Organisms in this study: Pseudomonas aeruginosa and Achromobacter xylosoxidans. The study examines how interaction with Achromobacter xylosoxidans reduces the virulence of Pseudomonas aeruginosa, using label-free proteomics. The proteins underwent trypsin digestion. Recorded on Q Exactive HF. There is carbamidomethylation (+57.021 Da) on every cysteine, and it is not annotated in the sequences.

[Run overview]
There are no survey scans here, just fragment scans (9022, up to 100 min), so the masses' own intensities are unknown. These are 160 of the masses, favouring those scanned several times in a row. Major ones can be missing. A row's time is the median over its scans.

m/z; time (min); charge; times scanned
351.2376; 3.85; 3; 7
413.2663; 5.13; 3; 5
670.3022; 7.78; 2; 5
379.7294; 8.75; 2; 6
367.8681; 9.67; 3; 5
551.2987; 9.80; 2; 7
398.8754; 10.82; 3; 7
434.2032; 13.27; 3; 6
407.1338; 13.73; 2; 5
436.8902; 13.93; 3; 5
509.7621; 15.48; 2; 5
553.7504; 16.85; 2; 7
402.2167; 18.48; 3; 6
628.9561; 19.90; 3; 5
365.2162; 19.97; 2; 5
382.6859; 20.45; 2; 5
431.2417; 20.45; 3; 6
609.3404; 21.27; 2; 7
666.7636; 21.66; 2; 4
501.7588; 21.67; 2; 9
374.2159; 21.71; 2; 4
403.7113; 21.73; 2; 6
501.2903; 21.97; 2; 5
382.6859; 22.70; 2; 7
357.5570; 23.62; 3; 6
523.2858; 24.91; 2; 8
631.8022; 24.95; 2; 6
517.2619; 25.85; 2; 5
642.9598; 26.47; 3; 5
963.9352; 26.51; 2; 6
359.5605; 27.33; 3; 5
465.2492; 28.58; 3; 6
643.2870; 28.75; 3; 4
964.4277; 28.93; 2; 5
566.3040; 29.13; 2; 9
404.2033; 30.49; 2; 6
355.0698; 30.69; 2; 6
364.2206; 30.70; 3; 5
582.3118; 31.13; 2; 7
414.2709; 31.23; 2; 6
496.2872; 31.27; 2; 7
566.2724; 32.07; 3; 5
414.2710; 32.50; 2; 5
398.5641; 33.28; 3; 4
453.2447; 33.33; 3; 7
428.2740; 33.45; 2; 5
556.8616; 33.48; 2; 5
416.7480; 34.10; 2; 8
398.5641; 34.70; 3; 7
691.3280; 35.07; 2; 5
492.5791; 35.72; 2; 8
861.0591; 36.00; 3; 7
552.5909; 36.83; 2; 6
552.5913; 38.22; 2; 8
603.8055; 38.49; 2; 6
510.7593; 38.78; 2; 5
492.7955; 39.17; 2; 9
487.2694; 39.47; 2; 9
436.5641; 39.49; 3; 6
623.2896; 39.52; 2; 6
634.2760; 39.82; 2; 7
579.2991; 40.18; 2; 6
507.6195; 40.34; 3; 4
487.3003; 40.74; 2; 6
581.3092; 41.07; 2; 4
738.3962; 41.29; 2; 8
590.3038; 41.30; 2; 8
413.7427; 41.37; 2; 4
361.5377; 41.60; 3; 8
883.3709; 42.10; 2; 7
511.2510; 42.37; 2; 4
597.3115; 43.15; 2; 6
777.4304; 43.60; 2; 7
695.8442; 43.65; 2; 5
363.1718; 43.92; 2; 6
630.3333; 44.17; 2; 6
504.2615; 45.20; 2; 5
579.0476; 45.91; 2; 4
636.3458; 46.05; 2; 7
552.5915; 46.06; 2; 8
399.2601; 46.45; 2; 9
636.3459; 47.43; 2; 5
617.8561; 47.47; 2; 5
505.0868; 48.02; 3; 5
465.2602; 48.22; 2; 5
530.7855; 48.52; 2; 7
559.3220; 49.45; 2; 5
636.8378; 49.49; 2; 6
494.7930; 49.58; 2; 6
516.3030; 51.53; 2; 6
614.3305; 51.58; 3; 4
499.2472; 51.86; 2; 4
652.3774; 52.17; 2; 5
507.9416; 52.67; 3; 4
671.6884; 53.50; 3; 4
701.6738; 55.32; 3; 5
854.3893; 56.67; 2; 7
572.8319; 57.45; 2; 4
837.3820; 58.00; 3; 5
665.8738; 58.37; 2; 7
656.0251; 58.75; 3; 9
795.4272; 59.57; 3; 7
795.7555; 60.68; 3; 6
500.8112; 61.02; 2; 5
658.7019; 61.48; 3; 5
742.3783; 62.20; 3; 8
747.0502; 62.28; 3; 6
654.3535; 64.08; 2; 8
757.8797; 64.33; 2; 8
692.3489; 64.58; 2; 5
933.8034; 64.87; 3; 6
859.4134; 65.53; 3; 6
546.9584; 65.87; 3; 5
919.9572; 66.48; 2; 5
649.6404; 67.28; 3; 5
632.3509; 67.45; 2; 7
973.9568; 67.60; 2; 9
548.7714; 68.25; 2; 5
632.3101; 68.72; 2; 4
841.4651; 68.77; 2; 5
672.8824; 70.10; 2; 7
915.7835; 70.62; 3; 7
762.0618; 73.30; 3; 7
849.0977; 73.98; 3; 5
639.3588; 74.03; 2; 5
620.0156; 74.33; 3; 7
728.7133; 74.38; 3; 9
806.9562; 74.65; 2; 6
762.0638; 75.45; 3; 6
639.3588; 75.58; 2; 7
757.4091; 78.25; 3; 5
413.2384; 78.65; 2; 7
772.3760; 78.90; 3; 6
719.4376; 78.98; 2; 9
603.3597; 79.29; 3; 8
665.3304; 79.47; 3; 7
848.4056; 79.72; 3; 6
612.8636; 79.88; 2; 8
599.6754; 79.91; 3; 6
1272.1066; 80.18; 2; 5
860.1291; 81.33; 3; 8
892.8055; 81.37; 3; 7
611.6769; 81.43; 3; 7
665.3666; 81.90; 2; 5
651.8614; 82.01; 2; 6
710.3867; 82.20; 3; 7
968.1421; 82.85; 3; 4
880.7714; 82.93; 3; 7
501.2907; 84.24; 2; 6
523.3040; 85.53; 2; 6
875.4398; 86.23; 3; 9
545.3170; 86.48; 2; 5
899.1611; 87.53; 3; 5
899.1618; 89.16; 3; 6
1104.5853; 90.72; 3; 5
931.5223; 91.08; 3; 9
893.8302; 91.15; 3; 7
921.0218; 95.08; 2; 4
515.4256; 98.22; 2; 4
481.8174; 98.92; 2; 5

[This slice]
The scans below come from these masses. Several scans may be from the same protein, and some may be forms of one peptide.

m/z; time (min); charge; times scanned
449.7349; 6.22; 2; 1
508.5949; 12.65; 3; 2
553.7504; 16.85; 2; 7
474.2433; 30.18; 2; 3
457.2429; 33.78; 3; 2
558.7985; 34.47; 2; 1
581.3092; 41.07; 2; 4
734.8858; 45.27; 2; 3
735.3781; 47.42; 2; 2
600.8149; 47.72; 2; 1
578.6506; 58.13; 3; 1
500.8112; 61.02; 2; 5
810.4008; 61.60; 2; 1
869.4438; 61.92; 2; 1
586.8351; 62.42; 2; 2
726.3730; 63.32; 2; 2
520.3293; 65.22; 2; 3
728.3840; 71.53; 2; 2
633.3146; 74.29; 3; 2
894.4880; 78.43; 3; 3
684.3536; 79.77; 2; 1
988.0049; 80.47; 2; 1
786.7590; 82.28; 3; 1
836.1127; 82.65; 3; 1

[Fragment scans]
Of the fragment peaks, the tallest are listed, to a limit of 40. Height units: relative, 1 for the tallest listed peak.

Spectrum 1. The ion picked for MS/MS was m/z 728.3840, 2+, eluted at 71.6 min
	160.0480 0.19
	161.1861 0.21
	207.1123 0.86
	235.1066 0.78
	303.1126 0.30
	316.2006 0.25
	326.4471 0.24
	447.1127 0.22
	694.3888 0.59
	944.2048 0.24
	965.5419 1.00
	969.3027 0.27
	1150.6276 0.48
Matches:
1. SFAGQGTITTLFGR	90%
Source protein: Exoenzyme T (exoT, Q9I788, Pseudomonas aeruginosa)
What each peak is: 207.1123 = a2, 235.1066 = b2, 694.3888 = y6, 965.5419 = y9, 1150.6276 = y11

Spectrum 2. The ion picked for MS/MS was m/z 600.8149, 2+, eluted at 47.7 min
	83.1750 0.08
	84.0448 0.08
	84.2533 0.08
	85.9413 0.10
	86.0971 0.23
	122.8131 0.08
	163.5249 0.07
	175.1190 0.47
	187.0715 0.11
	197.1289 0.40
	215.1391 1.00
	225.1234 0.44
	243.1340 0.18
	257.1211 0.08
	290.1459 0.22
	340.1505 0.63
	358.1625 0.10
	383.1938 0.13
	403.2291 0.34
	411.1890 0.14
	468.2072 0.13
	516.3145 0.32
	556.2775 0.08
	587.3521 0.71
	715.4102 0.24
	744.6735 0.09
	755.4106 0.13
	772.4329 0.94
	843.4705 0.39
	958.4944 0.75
Matches:
1. ELDAGQALIDR	99%
Source protein: Exoenzyme T (exoT, Q9I788, Pseudomonas aeruginosa)
What each peak is: 84.0448 = imm. E-H2O, 86.0971 = imm. L/I, 175.1190 = y1, 187.0715 = int. DA, 215.1391 = a2, 225.1234 = b2-H2O, 243.1340 = b2, 290.1459 = y2, 340.1505 = b3-H2O, 358.1625 = b3, 403.2291 = y3, 411.1890 = b4-H2O, 468.2072 = b5-H2O, 516.3145 = y4, 587.3521 = y5, 715.4102 = y6, 755.4106 = y7-NH3, 772.4329 = y7, 843.4705 = y8, 958.4944 = y9

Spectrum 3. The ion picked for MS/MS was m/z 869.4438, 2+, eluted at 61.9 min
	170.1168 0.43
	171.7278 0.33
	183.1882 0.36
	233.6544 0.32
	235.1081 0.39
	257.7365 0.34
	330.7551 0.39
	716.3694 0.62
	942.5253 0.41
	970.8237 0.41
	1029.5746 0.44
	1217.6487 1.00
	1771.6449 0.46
Matches:
1. YAGTGASTSLLGNLEAGR	90%
Source protein: Peptidyl-Asp metalloendopeptidase (mep72, Q9I060, Pseudomonas aeruginosa)
What each peak is: 235.1081 = b2, 716.3694 = y7, 1029.5746 = y10, 1217.6487 = y12

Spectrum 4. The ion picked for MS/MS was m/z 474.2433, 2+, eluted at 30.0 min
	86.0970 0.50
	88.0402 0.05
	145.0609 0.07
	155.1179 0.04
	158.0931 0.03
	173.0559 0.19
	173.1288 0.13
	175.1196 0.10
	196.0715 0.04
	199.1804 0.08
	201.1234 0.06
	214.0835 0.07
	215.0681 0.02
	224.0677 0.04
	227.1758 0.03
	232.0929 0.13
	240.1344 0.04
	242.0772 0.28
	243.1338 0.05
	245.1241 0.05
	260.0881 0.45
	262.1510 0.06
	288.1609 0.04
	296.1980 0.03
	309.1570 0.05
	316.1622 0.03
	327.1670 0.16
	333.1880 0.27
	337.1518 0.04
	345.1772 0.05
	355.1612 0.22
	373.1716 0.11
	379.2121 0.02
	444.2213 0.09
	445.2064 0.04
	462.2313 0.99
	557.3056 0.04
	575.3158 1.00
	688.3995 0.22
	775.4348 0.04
Matches:
1. DGSLIEASR	99%
Source protein: a variant or close relative of Exoenzyme T (exoT, Q9I788, Pseudomonas aeruginosa)
What each peak is: 86.0970 = imm. L/I, 88.0402 = a1, 145.0609 = a2, 158.0931 = y1-NH3, 173.0559 = b2, 173.1288 = int. SL-CO, 175.1196 = y1, 199.1804 = int. LI-CO, 201.1234 = int. SL, 227.1758 = int. LI, 232.0929 = a3, 242.0772 = b3-H2O, 243.1338 = int. IE, 245.1241 = y2-NH3, 260.0881 = b3, 262.1510 = y2, 288.1609 = y5 2+, 316.1622 = y3-NH3, 333.1880 = y3, 345.1772 = a4, 355.1612 = b4-H2O, 373.1716 = b4, 379.2121 = y7-H2O 2+, 444.2213 = y4-H2O, 445.2064 = y4-NH3, 462.2313 = y4, 557.3056 = y5-H2O, 575.3158 = y5, 688.3995 = y6, 775.4348 = y7

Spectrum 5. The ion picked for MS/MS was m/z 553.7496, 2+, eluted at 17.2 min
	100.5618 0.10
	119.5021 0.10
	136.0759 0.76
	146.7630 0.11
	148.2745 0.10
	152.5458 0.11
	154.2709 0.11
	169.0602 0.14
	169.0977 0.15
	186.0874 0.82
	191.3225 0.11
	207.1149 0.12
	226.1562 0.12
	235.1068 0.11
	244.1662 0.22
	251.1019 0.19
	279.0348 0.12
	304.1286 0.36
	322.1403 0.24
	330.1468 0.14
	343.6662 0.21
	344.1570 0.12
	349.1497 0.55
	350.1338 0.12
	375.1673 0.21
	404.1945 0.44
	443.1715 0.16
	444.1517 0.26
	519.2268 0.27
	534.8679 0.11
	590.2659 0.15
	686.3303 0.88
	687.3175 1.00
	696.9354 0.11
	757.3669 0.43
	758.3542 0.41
Matches: no confident match

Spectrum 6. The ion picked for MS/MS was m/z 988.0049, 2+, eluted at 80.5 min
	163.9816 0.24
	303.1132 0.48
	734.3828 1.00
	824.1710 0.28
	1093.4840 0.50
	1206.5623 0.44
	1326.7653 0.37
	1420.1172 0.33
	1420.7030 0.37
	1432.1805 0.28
Matches:
1. AAELGLTIIEDDPYGELR	60%
2. anything else	40%
Source protein: PLP-dependent aminotransferase family protein (O9570_03555, A0A0D6IV02, Alcaligenes xylosoxydans), if the peptide is right
What each peak is: 734.3828 = y6, 1093.4840 = y9, 1206.5623 = y10, 1420.7030 = y12

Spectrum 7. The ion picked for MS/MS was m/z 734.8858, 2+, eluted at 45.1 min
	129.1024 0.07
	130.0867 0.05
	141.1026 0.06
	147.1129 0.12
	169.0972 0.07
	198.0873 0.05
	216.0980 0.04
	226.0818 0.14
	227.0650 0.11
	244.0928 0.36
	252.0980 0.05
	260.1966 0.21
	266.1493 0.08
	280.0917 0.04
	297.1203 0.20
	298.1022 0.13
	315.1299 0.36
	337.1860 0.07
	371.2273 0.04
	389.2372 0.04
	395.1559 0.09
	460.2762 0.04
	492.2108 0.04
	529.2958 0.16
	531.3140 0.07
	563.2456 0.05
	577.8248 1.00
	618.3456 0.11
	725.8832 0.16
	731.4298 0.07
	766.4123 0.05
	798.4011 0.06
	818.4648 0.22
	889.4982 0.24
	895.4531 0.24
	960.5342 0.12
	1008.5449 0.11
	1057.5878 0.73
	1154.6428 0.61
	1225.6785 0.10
Matches:
1. QDAPPAASLSAAEIK	99%
Source protein: Exoenzyme T (exoT, Q9I788, Pseudomonas aeruginosa)
What each peak is: 129.1024 = y1-H2O, 130.0867 = y1-NH3, 141.1026 = int. AP-CO, 147.1129 = y1, 169.0972 = int. AP, 216.0980 = a2, 226.0818 = b2-H2O, 227.0650 = b2-NH3, 244.0928 = b2, 260.1966 = y2, 266.1493 = int. APP, 297.1203 = b3-H2O, 298.1022 = b3-NH3, 315.1299 = b3, 337.1860 = int. APPA, 371.2273 = y3-H2O, 389.2372 = y3, 395.1559 = b4-NH3, 460.2762 = y4, 492.2108 = b5-NH3, 529.2958 = y11 2+, 531.3140 = y5, 563.2456 = b6-NH3, 577.8248 = y12 2+, 618.3456 = y6, 725.8832 = precursor-H2O 2+, 731.4298 = y7, 818.4648 = y8, 889.4982 = y9, 960.5342 = y10, 1057.5878 = y11, 1154.6428 = y12, 1225.6785 = y13

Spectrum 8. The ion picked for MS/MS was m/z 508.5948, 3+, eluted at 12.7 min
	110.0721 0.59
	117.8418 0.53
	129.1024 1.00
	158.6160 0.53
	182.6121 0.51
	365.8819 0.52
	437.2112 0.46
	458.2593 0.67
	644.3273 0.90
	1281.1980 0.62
Matches:
1. HAVESEVKGEPVDK	60%
2. anything else	40%
Source protein: Exoenzyme T (exoT, Q9I788, Pseudomonas aeruginosa), if the peptide is right
What each peak is: 110.0721 = imm. H, 129.1024 = y1-H2O, 437.2112 = b4, 458.2593 = y4, 644.3273 = y6

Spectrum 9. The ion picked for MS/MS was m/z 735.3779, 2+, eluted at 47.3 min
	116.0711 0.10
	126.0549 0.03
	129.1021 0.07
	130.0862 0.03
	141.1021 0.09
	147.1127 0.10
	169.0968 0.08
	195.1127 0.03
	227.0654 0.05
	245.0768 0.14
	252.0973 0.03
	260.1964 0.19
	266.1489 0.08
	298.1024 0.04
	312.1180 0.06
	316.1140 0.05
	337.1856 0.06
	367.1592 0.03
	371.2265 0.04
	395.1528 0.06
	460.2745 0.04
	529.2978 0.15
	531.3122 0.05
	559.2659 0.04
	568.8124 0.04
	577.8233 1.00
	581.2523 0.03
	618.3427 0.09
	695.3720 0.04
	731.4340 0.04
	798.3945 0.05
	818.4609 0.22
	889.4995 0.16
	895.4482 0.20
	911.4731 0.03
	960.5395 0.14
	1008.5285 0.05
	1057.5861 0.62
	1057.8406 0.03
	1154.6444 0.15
Against scan 7, this peptide measures about 0.98 Da heavier. Shared peaks include scan 7's y7, y8, y9, y10, y11, y11 2+, y12 and y12 2+. Shifted by that mass: that scan's b2 to 245.0768, b3 to 316.1140.
Matches:
1. Q[Deamidated]DAPPAASLSAAEIK	99%
Source protein: Exoenzyme T (exoT, Q9I788, Pseudomonas aeruginosa)
What each peak is: 129.1021 = y1-H2O, 130.0862 = y1-NH3, 141.1021 = int. AP-CO, 147.1127 = y1, 169.0968 = int. AP, 195.1127 = int. PP, 227.0654 = b2-H2O, 245.0768 = b2, 260.1964 = y2, 266.1489 = int. APP, 298.1024 = b3-H2O, 316.1140 = b3, 337.1856 = int. APPA, 371.2265 = y3-H2O, 395.1528 = b4-H2O, 460.2745 = y4, 529.2978 = y11 2+, 531.3122 = y5, 568.8124 = y12-H2O 2+, 577.8233 = y12 2+, 581.2523 = b6, 618.3427 = y6, 731.4340 = y7, 818.4609 = y8, 889.4995 = y9, 960.5395 = y10, 1057.5861 = y11, 1154.6444 = y12

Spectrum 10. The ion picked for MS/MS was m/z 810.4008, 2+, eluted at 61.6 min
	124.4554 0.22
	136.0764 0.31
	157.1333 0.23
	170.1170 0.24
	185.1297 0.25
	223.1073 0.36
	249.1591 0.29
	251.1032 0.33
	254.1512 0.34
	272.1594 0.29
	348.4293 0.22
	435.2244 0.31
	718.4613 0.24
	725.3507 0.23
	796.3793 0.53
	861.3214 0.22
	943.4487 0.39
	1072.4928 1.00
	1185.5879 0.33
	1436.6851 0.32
Matches:
1. IASYIEFANTAYEK	99%
Source protein: Peptidyl-Asp metalloendopeptidase (mep72, Q9I060, Pseudomonas aeruginosa)
What each peak is: 136.0764 = imm. Y, 157.1333 = a2, 185.1297 = b2, 223.1073 = int. SY-CO, 251.1032 = int. SY, 254.1512 = b3-H2O, 272.1594 = b3, 435.2244 = b4, 725.3507 = y6, 796.3793 = y7, 943.4487 = y8, 1072.4928 = y9, 1185.5879 = y10

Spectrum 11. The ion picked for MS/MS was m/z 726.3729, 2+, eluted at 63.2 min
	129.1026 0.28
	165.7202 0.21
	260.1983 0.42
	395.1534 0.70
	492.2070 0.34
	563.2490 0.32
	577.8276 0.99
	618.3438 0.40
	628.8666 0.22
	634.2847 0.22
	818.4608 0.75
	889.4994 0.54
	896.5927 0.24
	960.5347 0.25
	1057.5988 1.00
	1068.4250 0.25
Relative to scan 7, this peptide measures about 17.03 Da lighter. Shared peaks include that scan's y2, y6, y8, y9, y10, y11 and y12 2+.
Matches:
1. [Gln->pyro-Glu]-QDAPPAASLSAAEIK	99%
Source protein: Exoenzyme T (exoT, Q9I788, Pseudomonas aeruginosa)
What each peak is: 129.1026 = y1-H2O, 260.1983 = y2, 395.1534 = b4, 492.2070 = b5, 563.2490 = b6, 577.8276 = y12 2+, 618.3438 = y6, 634.2847 = b7, 818.4608 = y8, 889.4994 = y9, 960.5347 = y10, 1057.5988 = y11

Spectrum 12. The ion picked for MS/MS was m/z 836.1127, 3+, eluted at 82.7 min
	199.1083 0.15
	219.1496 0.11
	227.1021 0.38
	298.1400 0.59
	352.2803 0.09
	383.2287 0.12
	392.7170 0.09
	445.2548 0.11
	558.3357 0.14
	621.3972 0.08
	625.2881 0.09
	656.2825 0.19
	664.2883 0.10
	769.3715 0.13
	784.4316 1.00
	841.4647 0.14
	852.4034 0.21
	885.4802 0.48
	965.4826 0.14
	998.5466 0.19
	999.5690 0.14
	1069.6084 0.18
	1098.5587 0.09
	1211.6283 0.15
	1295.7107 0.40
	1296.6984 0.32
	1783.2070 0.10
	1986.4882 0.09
Matches:
1. FVPVPTDDGGLIPEAITPELAAGAR	90%
Source protein: PLP-dependent aminotransferase family protein (O9570_03555, A0A0D6IV02, Alcaligenes xylosoxydans)
What each peak is: 199.1083 = int. PT, 219.1496 = a2, 227.1021 = int. PE, 298.1400 = int. PEA, 383.2287 = int. AITP, 392.7170 = y8 2+, 445.2548 = y5, 558.3357 = y6, 625.2881 = int. PVPTDD, 784.4316 = y8, 885.4802 = y9, 998.5466 = y10, 1069.6084 = y11, 1098.5587 = b11, 1211.6283 = b12, 1295.7107 = y13

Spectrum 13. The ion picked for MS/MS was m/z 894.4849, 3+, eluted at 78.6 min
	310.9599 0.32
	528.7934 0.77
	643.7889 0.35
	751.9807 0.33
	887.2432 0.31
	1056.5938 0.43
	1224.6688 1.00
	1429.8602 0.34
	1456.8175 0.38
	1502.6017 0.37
Matches:
1. VTERPEVISFAGGLPAPGGFPVEVVR picked at isotope +1	60%
2. anything else	40%
Source protein: PLP-dependent aminotransferase family protein (O9570_03555, A0A0D6IV02, Alcaligenes xylosoxydans), if the peptide is right
What each peak is: 528.7934 = y10 2+, 1056.5938 = y10, 1224.6688 = y12

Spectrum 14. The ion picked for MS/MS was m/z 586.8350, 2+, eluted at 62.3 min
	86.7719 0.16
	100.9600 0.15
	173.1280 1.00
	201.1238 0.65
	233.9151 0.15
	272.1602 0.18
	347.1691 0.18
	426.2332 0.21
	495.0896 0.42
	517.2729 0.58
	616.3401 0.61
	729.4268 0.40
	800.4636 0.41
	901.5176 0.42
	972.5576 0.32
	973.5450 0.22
Matches:
1. SLATALVGIRDG	99%
Source protein: Exoenzyme T (exoT, Q9I788, Pseudomonas aeruginosa)
What each peak is: 173.1280 = a2, 201.1238 = b2, 272.1602 = b3, 347.1691 = y3, 426.2332 = b5-H2O, 517.2729 = y5, 616.3401 = y6, 729.4268 = y7, 800.4636 = y8, 901.5176 = y9, 972.5576 = y10

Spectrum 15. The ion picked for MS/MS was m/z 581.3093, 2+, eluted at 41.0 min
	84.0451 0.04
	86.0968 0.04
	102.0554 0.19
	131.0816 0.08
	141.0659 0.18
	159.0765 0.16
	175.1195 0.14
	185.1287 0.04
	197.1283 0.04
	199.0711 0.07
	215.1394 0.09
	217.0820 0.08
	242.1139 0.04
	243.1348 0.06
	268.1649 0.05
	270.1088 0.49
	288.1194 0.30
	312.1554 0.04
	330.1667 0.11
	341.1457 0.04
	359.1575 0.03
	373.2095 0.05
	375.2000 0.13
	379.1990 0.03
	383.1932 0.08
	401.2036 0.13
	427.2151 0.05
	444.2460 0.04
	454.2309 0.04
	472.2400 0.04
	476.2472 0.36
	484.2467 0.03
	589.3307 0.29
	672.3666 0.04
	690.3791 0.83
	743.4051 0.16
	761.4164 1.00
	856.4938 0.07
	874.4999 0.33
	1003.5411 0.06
Matches:
1. ASELATLTAER	99%
Source protein: Exoenzyme T (exoT, Q9I788, Pseudomonas aeruginosa)
What each peak is: 84.0451 = imm. E-H2O, 86.0968 = imm. L/I, 102.0554 = imm. E, 131.0816 = a2, 141.0659 = b2-H2O, 159.0765 = b2, 175.1195 = y1, 185.1287 = int. LA, 197.1283 = int. TL-H2O, 199.0711 = int. SE-H2O, 215.1394 = int. TL, 217.0820 = int. SE, 243.1348 = int. EL, 270.1088 = b3-H2O, 288.1194 = b3, 312.1554 = int. SEL-H2O, 330.1667 = int. SEL, 373.2095 = a4, 375.2000 = y3, 383.1932 = b4-H2O, 401.2036 = b4, 444.2460 = a5, 454.2309 = b5-H2O, 472.2400 = b5, 476.2472 = y4, 589.3307 = y5, 672.3666 = y6-H2O, 690.3791 = y6, 743.4051 = y7-H2O, 761.4164 = y7, 856.4938 = y8-H2O, 874.4999 = y8, 1003.5411 = y9

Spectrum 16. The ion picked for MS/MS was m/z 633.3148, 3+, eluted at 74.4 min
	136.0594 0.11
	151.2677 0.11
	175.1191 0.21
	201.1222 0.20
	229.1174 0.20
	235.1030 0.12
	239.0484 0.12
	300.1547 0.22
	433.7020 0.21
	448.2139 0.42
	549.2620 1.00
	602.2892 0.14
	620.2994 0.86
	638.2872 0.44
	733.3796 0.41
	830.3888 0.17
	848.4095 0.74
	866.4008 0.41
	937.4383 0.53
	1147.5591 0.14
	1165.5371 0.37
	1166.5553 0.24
Matches:
1. SGHGEGLLDALDLATGTDR	99%
Source protein: Exoenzyme T (exoT, Q9I788, Pseudomonas aeruginosa)
What each peak is: 175.1191 = y1, 201.1222 = int. LD-CO, 229.1174 = int. LD, 300.1547 = int. EGL, 433.7020 = b9 2+, 448.2139 = y4, 549.2620 = y5, 602.2892 = y6-H2O, 620.2994 = y6, 638.2872 = b7, 733.3796 = y7, 830.3888 = y8-H2O, 848.4095 = y8, 866.4008 = b9, 937.4383 = b10, 1147.5591 = y11, 1165.5371 = b12

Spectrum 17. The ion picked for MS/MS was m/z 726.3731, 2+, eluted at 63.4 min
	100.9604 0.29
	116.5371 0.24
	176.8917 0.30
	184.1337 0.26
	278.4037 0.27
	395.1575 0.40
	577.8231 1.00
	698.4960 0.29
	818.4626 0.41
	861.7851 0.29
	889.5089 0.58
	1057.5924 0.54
Same precursor as scan 11 and at about the same time. The peaks in common include scan 11's b4, y8, y9, y11 and y12 2+.
Matches:
1. [Gln->pyro-Glu]-QDAPPAASLSAAEIK	90%
Source protein: Exoenzyme T (exoT, Q9I788, Pseudomonas aeruginosa)
What each peak is: 395.1575 = b4, 577.8231 = y12 2+, 818.4626 = y8, 889.5089 = y9, 1057.5924 = y11

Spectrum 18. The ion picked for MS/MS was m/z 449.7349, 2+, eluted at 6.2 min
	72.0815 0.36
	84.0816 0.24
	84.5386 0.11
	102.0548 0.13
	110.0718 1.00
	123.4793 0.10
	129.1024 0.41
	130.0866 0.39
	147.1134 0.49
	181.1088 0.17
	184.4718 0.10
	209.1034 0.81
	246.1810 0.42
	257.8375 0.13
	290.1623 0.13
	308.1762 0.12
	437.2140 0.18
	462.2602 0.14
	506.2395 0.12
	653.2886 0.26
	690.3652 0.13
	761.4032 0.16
Matches:
1. HAVESEVK	99%
Source protein: Exoenzyme T (exoT, Q9I788, Pseudomonas aeruginosa)
What each peak is: 72.0815 = imm. V, 84.0816 = imm. K-NH3, 102.0548 = imm. E, 110.0718 = imm. H, 129.1024 = y1-H2O, 130.0866 = y1-NH3, 147.1134 = y1, 181.1088 = a2, 209.1034 = b2, 246.1810 = y2, 290.1623 = b3-H2O, 437.2140 = b4, 462.2602 = y4, 506.2395 = b5-H2O, 653.2886 = b6, 690.3652 = y6, 761.4032 = y7

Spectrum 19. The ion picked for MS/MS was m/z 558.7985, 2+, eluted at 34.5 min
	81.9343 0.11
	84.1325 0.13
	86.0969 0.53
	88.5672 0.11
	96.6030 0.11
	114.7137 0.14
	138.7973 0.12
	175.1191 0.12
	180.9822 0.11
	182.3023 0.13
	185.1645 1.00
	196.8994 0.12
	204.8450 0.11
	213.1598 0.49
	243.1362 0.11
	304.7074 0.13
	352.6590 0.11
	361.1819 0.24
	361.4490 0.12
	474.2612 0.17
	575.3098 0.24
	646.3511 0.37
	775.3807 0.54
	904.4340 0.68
Matches:
1. VLEEATLGER	99%
Source protein: Exoenzyme T (exoT, Q9I788, Pseudomonas aeruginosa)
What each peak is: 86.0969 = imm. L/I, 175.1191 = y1, 185.1645 = a2, 213.1598 = b2, 361.1819 = y3, 474.2612 = y4, 575.3098 = y5, 646.3511 = y6, 775.3807 = y7, 904.4340 = y8

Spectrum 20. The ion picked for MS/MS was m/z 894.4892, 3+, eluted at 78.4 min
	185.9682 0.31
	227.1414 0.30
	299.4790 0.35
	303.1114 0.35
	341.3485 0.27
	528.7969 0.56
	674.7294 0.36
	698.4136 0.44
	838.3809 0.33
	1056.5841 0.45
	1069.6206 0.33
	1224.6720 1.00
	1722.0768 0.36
Matches:
1. VTERPEVISFAGGLPAPGGFPVEVVR picked at isotope +1	60%
2. anything else	40%
Source protein: PLP-dependent aminotransferase family protein (O9570_03555, A0A0D6IV02, Alcaligenes xylosoxydans), if the peptide is right
What each peak is: 528.7969 = y10 2+, 698.4136 = y6, 1056.5841 = y10, 1224.6720 = y12

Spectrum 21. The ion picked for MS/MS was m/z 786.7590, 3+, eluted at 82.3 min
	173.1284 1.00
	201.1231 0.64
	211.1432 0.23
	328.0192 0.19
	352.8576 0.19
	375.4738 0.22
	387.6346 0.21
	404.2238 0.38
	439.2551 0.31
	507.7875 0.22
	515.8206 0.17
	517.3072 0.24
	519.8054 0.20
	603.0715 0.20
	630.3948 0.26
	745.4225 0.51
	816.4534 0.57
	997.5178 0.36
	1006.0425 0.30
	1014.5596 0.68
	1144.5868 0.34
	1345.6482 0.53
Matches:
1. SIFPLLDKVSDEPTADLLTQR	90%
Source protein: Probable dna-binding stress protein (PA0962, Q9I4Z7, Pseudomonas aeruginosa)
What each peak is: 173.1284 = a2, 201.1231 = b2, 211.1432 = int. PL, 404.2238 = y3, 439.2551 = int. PLLD, 507.7875 = y9 2+, 517.3072 = y4, 630.3948 = y5, 745.4225 = y6, 816.4534 = y7, 997.5178 = y9-NH3, 1006.0425 = y18 2+, 1014.5596 = y9, 1345.6482 = y12

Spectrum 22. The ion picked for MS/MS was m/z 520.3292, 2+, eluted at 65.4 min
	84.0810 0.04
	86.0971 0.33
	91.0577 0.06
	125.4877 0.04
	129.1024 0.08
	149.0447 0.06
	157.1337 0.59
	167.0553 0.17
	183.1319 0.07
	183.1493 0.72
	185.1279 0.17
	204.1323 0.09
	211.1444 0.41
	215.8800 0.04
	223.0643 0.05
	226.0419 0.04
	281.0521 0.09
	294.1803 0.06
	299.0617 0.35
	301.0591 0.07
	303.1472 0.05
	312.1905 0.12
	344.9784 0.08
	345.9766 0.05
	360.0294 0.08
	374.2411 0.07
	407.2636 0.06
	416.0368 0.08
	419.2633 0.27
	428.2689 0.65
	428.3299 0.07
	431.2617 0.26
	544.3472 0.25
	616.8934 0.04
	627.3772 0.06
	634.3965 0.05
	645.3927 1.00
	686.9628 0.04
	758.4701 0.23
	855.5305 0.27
Matches:
1. ALPLTLGGLGK	99%
Source protein: Exoenzyme T (exoT, Q9I788, Pseudomonas aeruginosa)
What each peak is: 84.0810 = imm. K-NH3, 86.0971 = imm. L/I, 129.1024 = y1-H2O, 157.1337 = a2, 183.1493 = int. LP-CO, 185.1279 = b2, 204.1323 = y2, 211.1444 = int. LP, 294.1803 = int. PLT-H2O, 312.1905 = int. PLT, 374.2411 = y4, 419.2633 = y9-H2O 2+, 428.2689 = y9 2+, 431.2617 = y5, 544.3472 = y6, 627.3772 = y7-H2O, 645.3927 = y7, 758.4701 = y8, 855.5305 = y9

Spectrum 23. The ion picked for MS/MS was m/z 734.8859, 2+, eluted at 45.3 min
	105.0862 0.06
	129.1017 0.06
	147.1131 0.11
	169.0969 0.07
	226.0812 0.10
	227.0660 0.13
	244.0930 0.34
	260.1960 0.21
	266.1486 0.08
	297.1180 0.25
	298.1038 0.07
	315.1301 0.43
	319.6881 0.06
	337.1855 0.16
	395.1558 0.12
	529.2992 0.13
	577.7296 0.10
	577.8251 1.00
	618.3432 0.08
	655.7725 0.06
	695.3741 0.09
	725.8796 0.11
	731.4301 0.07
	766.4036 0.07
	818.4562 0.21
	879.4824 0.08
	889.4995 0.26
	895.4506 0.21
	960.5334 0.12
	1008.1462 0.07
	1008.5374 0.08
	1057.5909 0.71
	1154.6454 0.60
Same precursor as scan 7 and at about the same time. Recurring here: scan 7's y7, y8, y9, y10, y11, y11 2+, y12 and y12 2+.
Matches:
1. QDAPPAASLSAAEIK	99%
Source protein: Exoenzyme T (exoT, Q9I788, Pseudomonas aeruginosa)
What each peak is: 129.1017 = y1-H2O, 147.1131 = y1, 169.0969 = int. AP, 226.0812 = b2-H2O, 227.0660 = b2-NH3, 244.0930 = b2, 260.1960 = y2, 266.1486 = int. APP, 297.1180 = b3-H2O, 298.1038 = b3-NH3, 315.1301 = b3, 337.1855 = int. APPA, 395.1558 = b4-NH3, 529.2992 = y11 2+, 577.8251 = y12 2+, 618.3432 = y6, 725.8796 = precursor-H2O 2+, 731.4301 = y7, 818.4562 = y8, 889.4995 = y9, 960.5334 = y10, 1057.5909 = y11, 1154.6454 = y12

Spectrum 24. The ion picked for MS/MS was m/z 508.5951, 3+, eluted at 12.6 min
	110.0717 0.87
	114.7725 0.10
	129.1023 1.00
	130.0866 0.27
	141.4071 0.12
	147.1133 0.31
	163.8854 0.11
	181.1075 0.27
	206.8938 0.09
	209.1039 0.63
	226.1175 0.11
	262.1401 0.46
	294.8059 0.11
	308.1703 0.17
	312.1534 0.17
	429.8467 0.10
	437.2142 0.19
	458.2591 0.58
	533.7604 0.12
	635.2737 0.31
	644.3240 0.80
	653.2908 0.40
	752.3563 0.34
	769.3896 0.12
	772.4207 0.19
Compared with scan 18, this peptide measures about 625.31 Da heavier. The peaks in common include that scan's b2, b4, b6 and y1.
Matches:
1. HAVESEVKGEPVDK	99%
Source protein: Exoenzyme T (exoT, Q9I788, Pseudomonas aeruginosa)
What each peak is: 110.0717 = imm. H, 129.1023 = y1-H2O, 130.0866 = y1-NH3, 147.1133 = y1, 181.1075 = y3 2+, 209.1039 = b2, 262.1401 = y2, 308.1703 = b3, 312.1534 = int. PVD, 437.2142 = b4, 458.2591 = y4, 533.7604 = b10 2+, 635.2737 = b6-H2O, 644.3240 = y6, 653.2908 = b6, 752.3563 = b7, 772.4207 = y7

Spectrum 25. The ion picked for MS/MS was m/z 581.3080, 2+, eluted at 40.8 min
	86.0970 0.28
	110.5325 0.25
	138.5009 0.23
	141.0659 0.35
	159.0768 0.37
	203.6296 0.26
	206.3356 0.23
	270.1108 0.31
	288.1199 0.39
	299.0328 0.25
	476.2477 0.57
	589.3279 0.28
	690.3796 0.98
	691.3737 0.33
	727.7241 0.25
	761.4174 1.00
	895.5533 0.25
The same precursor as scan 15 and at about the same time. Shared peaks include that scan's b2, b3, y4, y5, y6 and y7.
Matches:
1. ASELATLTAER	99%
Source protein: Exoenzyme T (exoT, Q9I788, Pseudomonas aeruginosa)
What each peak is: 86.0970 = imm. L/I, 141.0659 = b2-H2O, 159.0768 = b2, 270.1108 = b3-H2O, 288.1199 = b3, 476.2477 = y4, 589.3279 = y5, 690.3796 = y6, 761.4174 = y7

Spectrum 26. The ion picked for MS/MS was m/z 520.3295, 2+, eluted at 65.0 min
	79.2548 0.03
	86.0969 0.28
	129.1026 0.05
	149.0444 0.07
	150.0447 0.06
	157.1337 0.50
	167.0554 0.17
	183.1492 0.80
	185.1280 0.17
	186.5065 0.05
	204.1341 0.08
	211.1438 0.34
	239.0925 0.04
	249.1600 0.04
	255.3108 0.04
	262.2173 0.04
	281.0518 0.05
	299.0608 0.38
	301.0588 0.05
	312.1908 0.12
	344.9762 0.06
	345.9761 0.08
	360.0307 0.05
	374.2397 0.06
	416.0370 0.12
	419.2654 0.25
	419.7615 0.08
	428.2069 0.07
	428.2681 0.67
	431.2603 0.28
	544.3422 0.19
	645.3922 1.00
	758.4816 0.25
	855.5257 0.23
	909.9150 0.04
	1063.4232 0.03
Same precursor as scan 22 and at about the same time. The peaks in common include scan 22's y2, y4, y5, y6, y7, y8, y9 and y9 2+.
Matches:
1. ALPLTLGGLGK	99%
Source protein: Exoenzyme T (exoT, Q9I788, Pseudomonas aeruginosa)
What each peak is: 86.0969 = imm. L/I, 129.1026 = y1-H2O, 157.1337 = a2, 183.1492 = int. LP-CO, 185.1280 = b2, 204.1341 = y2, 211.1438 = int. LP, 312.1908 = int. PLT, 374.2397 = y4, 419.2654 = y9-H2O 2+, 428.2681 = y9 2+, 431.2603 = y5, 544.3422 = y6, 645.3922 = y7, 758.4816 = y8, 855.5257 = y9

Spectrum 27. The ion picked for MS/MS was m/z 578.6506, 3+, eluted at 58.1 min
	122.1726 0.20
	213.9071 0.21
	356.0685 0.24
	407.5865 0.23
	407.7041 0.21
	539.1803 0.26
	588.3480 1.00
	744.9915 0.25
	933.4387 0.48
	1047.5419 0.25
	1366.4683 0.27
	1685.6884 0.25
Matches:
1. LREQYGADLVSLVNR picked at isotope +1	60%
2. anything else	40%
Source protein: Peptidyl-Asp metalloendopeptidase (mep72, Q9I060, Pseudomonas aeruginosa), if the peptide is right
What each peak is: 588.3480 = y5, 933.4387 = b8

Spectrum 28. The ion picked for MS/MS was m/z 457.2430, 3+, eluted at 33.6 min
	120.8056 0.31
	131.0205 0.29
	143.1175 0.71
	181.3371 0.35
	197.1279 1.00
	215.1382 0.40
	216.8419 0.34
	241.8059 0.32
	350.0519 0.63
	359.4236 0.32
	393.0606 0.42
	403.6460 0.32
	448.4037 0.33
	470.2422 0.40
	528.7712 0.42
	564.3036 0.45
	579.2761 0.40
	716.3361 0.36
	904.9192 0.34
Matches:
1. EIAVQLHAVM[Oxidation]DK	90%
Source protein: Exoenzyme T (exoT, Q9I788, Pseudomonas aeruginosa)
What each peak is: 215.1382 = a2, 470.2422 = y8-H2O 2+, 528.7712 = y9 2+, 564.3036 = y10 2+, 579.2761 = y5, 716.3361 = y6

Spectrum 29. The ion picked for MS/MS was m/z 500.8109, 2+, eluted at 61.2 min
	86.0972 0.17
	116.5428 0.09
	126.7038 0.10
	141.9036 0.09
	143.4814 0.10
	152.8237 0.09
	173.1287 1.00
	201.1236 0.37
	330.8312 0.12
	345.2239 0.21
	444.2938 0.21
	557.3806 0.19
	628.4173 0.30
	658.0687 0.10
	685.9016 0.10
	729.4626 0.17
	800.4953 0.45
Against scan 14, this peptide measures about 172.05 Da lighter. Recurring here: that scan's b2. Moved by the same mass: that scan's y5 to 345.2239 (y3 here), y6 to 444.2938 (y4 here), y7 to 557.3806 (y5 here), y8 to 628.4173 (y6 here), y9 to 729.4626 (y7 here).
Matches:
1. SLATALVGIR	99%
Source protein: Exoenzyme T (exoT, Q9I788, Pseudomonas aeruginosa)
What each peak is: 86.0972 = imm. L/I, 173.1287 = a2, 201.1236 = b2, 345.2239 = y3, 444.2938 = y4, 557.3806 = y5, 628.4173 = y6, 729.4626 = y7, 800.4953 = y8

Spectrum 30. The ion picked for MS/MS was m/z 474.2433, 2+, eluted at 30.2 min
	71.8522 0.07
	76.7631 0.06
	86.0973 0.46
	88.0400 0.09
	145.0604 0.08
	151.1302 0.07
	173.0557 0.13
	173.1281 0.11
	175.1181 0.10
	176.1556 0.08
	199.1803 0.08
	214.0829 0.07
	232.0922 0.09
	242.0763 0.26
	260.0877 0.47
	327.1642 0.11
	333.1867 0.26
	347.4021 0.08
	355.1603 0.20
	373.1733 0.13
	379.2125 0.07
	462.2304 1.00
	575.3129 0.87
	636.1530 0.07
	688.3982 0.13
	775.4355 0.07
The same precursor as scan 4 and at about the same time. Recurring here: scan 4's b3, b4, y1, y3, y4, y5, y6 and y7.
Matches:
1. DGSLIEASR	99%
Source protein: a variant or close relative of Exoenzyme T (exoT, Q9I788, Pseudomonas aeruginosa)
What each peak is: 86.0973 = imm. L/I, 88.0400 = a1, 145.0604 = a2, 173.0557 = b2, 175.1181 = y1, 232.0922 = a3, 242.0763 = b3-H2O, 260.0877 = b3, 333.1867 = y3, 355.1603 = b4-H2O, 373.1733 = b4, 379.2125 = y7-H2O 2+, 462.2304 = y4, 575.3129 = y5, 688.3982 = y6, 775.4355 = y7

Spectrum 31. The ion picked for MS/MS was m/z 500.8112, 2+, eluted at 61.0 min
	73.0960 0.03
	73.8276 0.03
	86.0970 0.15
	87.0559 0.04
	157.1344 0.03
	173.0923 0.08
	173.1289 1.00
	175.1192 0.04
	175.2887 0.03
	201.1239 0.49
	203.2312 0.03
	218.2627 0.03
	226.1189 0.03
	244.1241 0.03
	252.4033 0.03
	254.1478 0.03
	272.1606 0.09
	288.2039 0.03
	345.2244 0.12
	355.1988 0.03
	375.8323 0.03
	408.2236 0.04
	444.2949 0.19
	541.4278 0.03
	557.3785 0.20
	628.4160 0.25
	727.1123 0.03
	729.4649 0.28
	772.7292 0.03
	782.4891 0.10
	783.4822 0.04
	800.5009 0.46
Same precursor as scan 29 and at about the same time. The peaks in common include that scan's b2, y3, y4, y5, y6, y7 and y8.
Matches:
1. SLATALVGIR	99%
Source protein: Exoenzyme T (exoT, Q9I788, Pseudomonas aeruginosa)
What each peak is: 86.0970 = imm. L/I, 173.0923 = int. AT, 173.1289 = a2, 175.1192 = y1, 201.1239 = b2, 254.1478 = b3-H2O, 272.1606 = b3, 288.2039 = y2, 345.2244 = y3, 355.1988 = b4-H2O, 444.2949 = y4, 557.3785 = y5, 628.4160 = y6, 729.4649 = y7, 782.4891 = y8-H2O, 783.4822 = y8-NH3, 800.5009 = y8

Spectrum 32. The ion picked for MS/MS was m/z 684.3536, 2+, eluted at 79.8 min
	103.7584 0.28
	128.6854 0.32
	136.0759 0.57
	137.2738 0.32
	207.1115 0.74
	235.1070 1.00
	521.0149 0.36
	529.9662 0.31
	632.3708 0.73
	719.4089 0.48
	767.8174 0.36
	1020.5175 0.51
Matches:
1. YAIDWSPFLGAK	90%
Source protein: 2-oxoglutarate dehydrogenase E1 component (sucA, A0A120LHA2, Alcaligenes xylosoxydans)
What each peak is: 136.0759 = imm. Y, 207.1115 = a2, 235.1070 = b2, 632.3708 = y6, 719.4089 = y7, 1020.5175 = y9

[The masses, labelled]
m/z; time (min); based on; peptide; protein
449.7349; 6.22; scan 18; HAVESEVK; exoT
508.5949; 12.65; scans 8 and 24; HAVESEVKGEPVDK; exoT
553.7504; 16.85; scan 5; unknown; -
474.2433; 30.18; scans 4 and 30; DGSLIEASR; a variant or close relative of exoT
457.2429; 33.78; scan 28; EIAVQLHAVM[Oxidation]DK; exoT
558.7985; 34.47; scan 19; VLEEATLGER; exoT
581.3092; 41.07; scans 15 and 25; ASELATLTAER; exoT
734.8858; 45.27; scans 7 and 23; QDAPPAASLSAAEIK; exoT
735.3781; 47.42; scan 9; Q[Deamidated]DAPPAASLSAAEIK; exoT
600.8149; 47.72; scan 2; ELDAGQALIDR; exoT
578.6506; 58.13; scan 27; LREQYGADLVSLVNR picked at isotope +1 (uncertain); mep72, if the peptide is right
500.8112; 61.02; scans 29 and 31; SLATALVGIR; exoT
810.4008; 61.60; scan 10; IASYIEFANTAYEK; mep72
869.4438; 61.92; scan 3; YAGTGASTSLLGNLEAGR; mep72
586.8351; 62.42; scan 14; SLATALVGIRDG; exoT
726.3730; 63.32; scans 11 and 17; [Gln->pyro-Glu]-QDAPPAASLSAAEIK; exoT
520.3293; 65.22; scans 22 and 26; ALPLTLGGLGK; exoT
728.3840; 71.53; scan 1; SFAGQGTITTLFGR; exoT
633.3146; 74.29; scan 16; SGHGEGLLDALDLATGTDR; exoT
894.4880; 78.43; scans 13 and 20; VTERPEVISFAGGLPAPGGFPVEVVR picked at isotope +1 (uncertain); PLP-dependent aminotransferase family protein (A0A0D6IV02), if the peptide is right
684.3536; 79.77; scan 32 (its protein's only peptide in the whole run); YAIDWSPFLGAK; sucA (rests on one peptide)
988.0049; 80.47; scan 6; AAELGLTIIEDDPYGELR (uncertain); PLP-dependent aminotransferase family protein (A0A0D6IV02), if the peptide is right
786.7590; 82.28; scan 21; SIFPLLDKVSDEPTADLLTQR; Probable dna-binding stress protein (Q9I4Z7)
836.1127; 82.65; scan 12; FVPVPTDDGGLIPEAITPELAAGAR; PLP-dependent aminotransferase family protein (A0A0D6IV02)

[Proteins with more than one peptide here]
- Scans 1, 2, 4, 7, 9, 11, 14, 15, 16, 17, 18, 19, 22, 23, 24, 25, 26, 28, 29, 30 and 31: 13 peptides of Exoenzyme T (exoT, Q9I788, Pseudomonas aeruginosa) or of its close relatives. Scan 8 may belong here too.
- Scans 3 and 10: 2 peptides of Peptidyl-Asp metalloendopeptidase (mep72, Q9I060, Pseudomonas aeruginosa). These scans cover residues 48-61 and 494-511 of its 599 residues. Scan 27 may belong here too.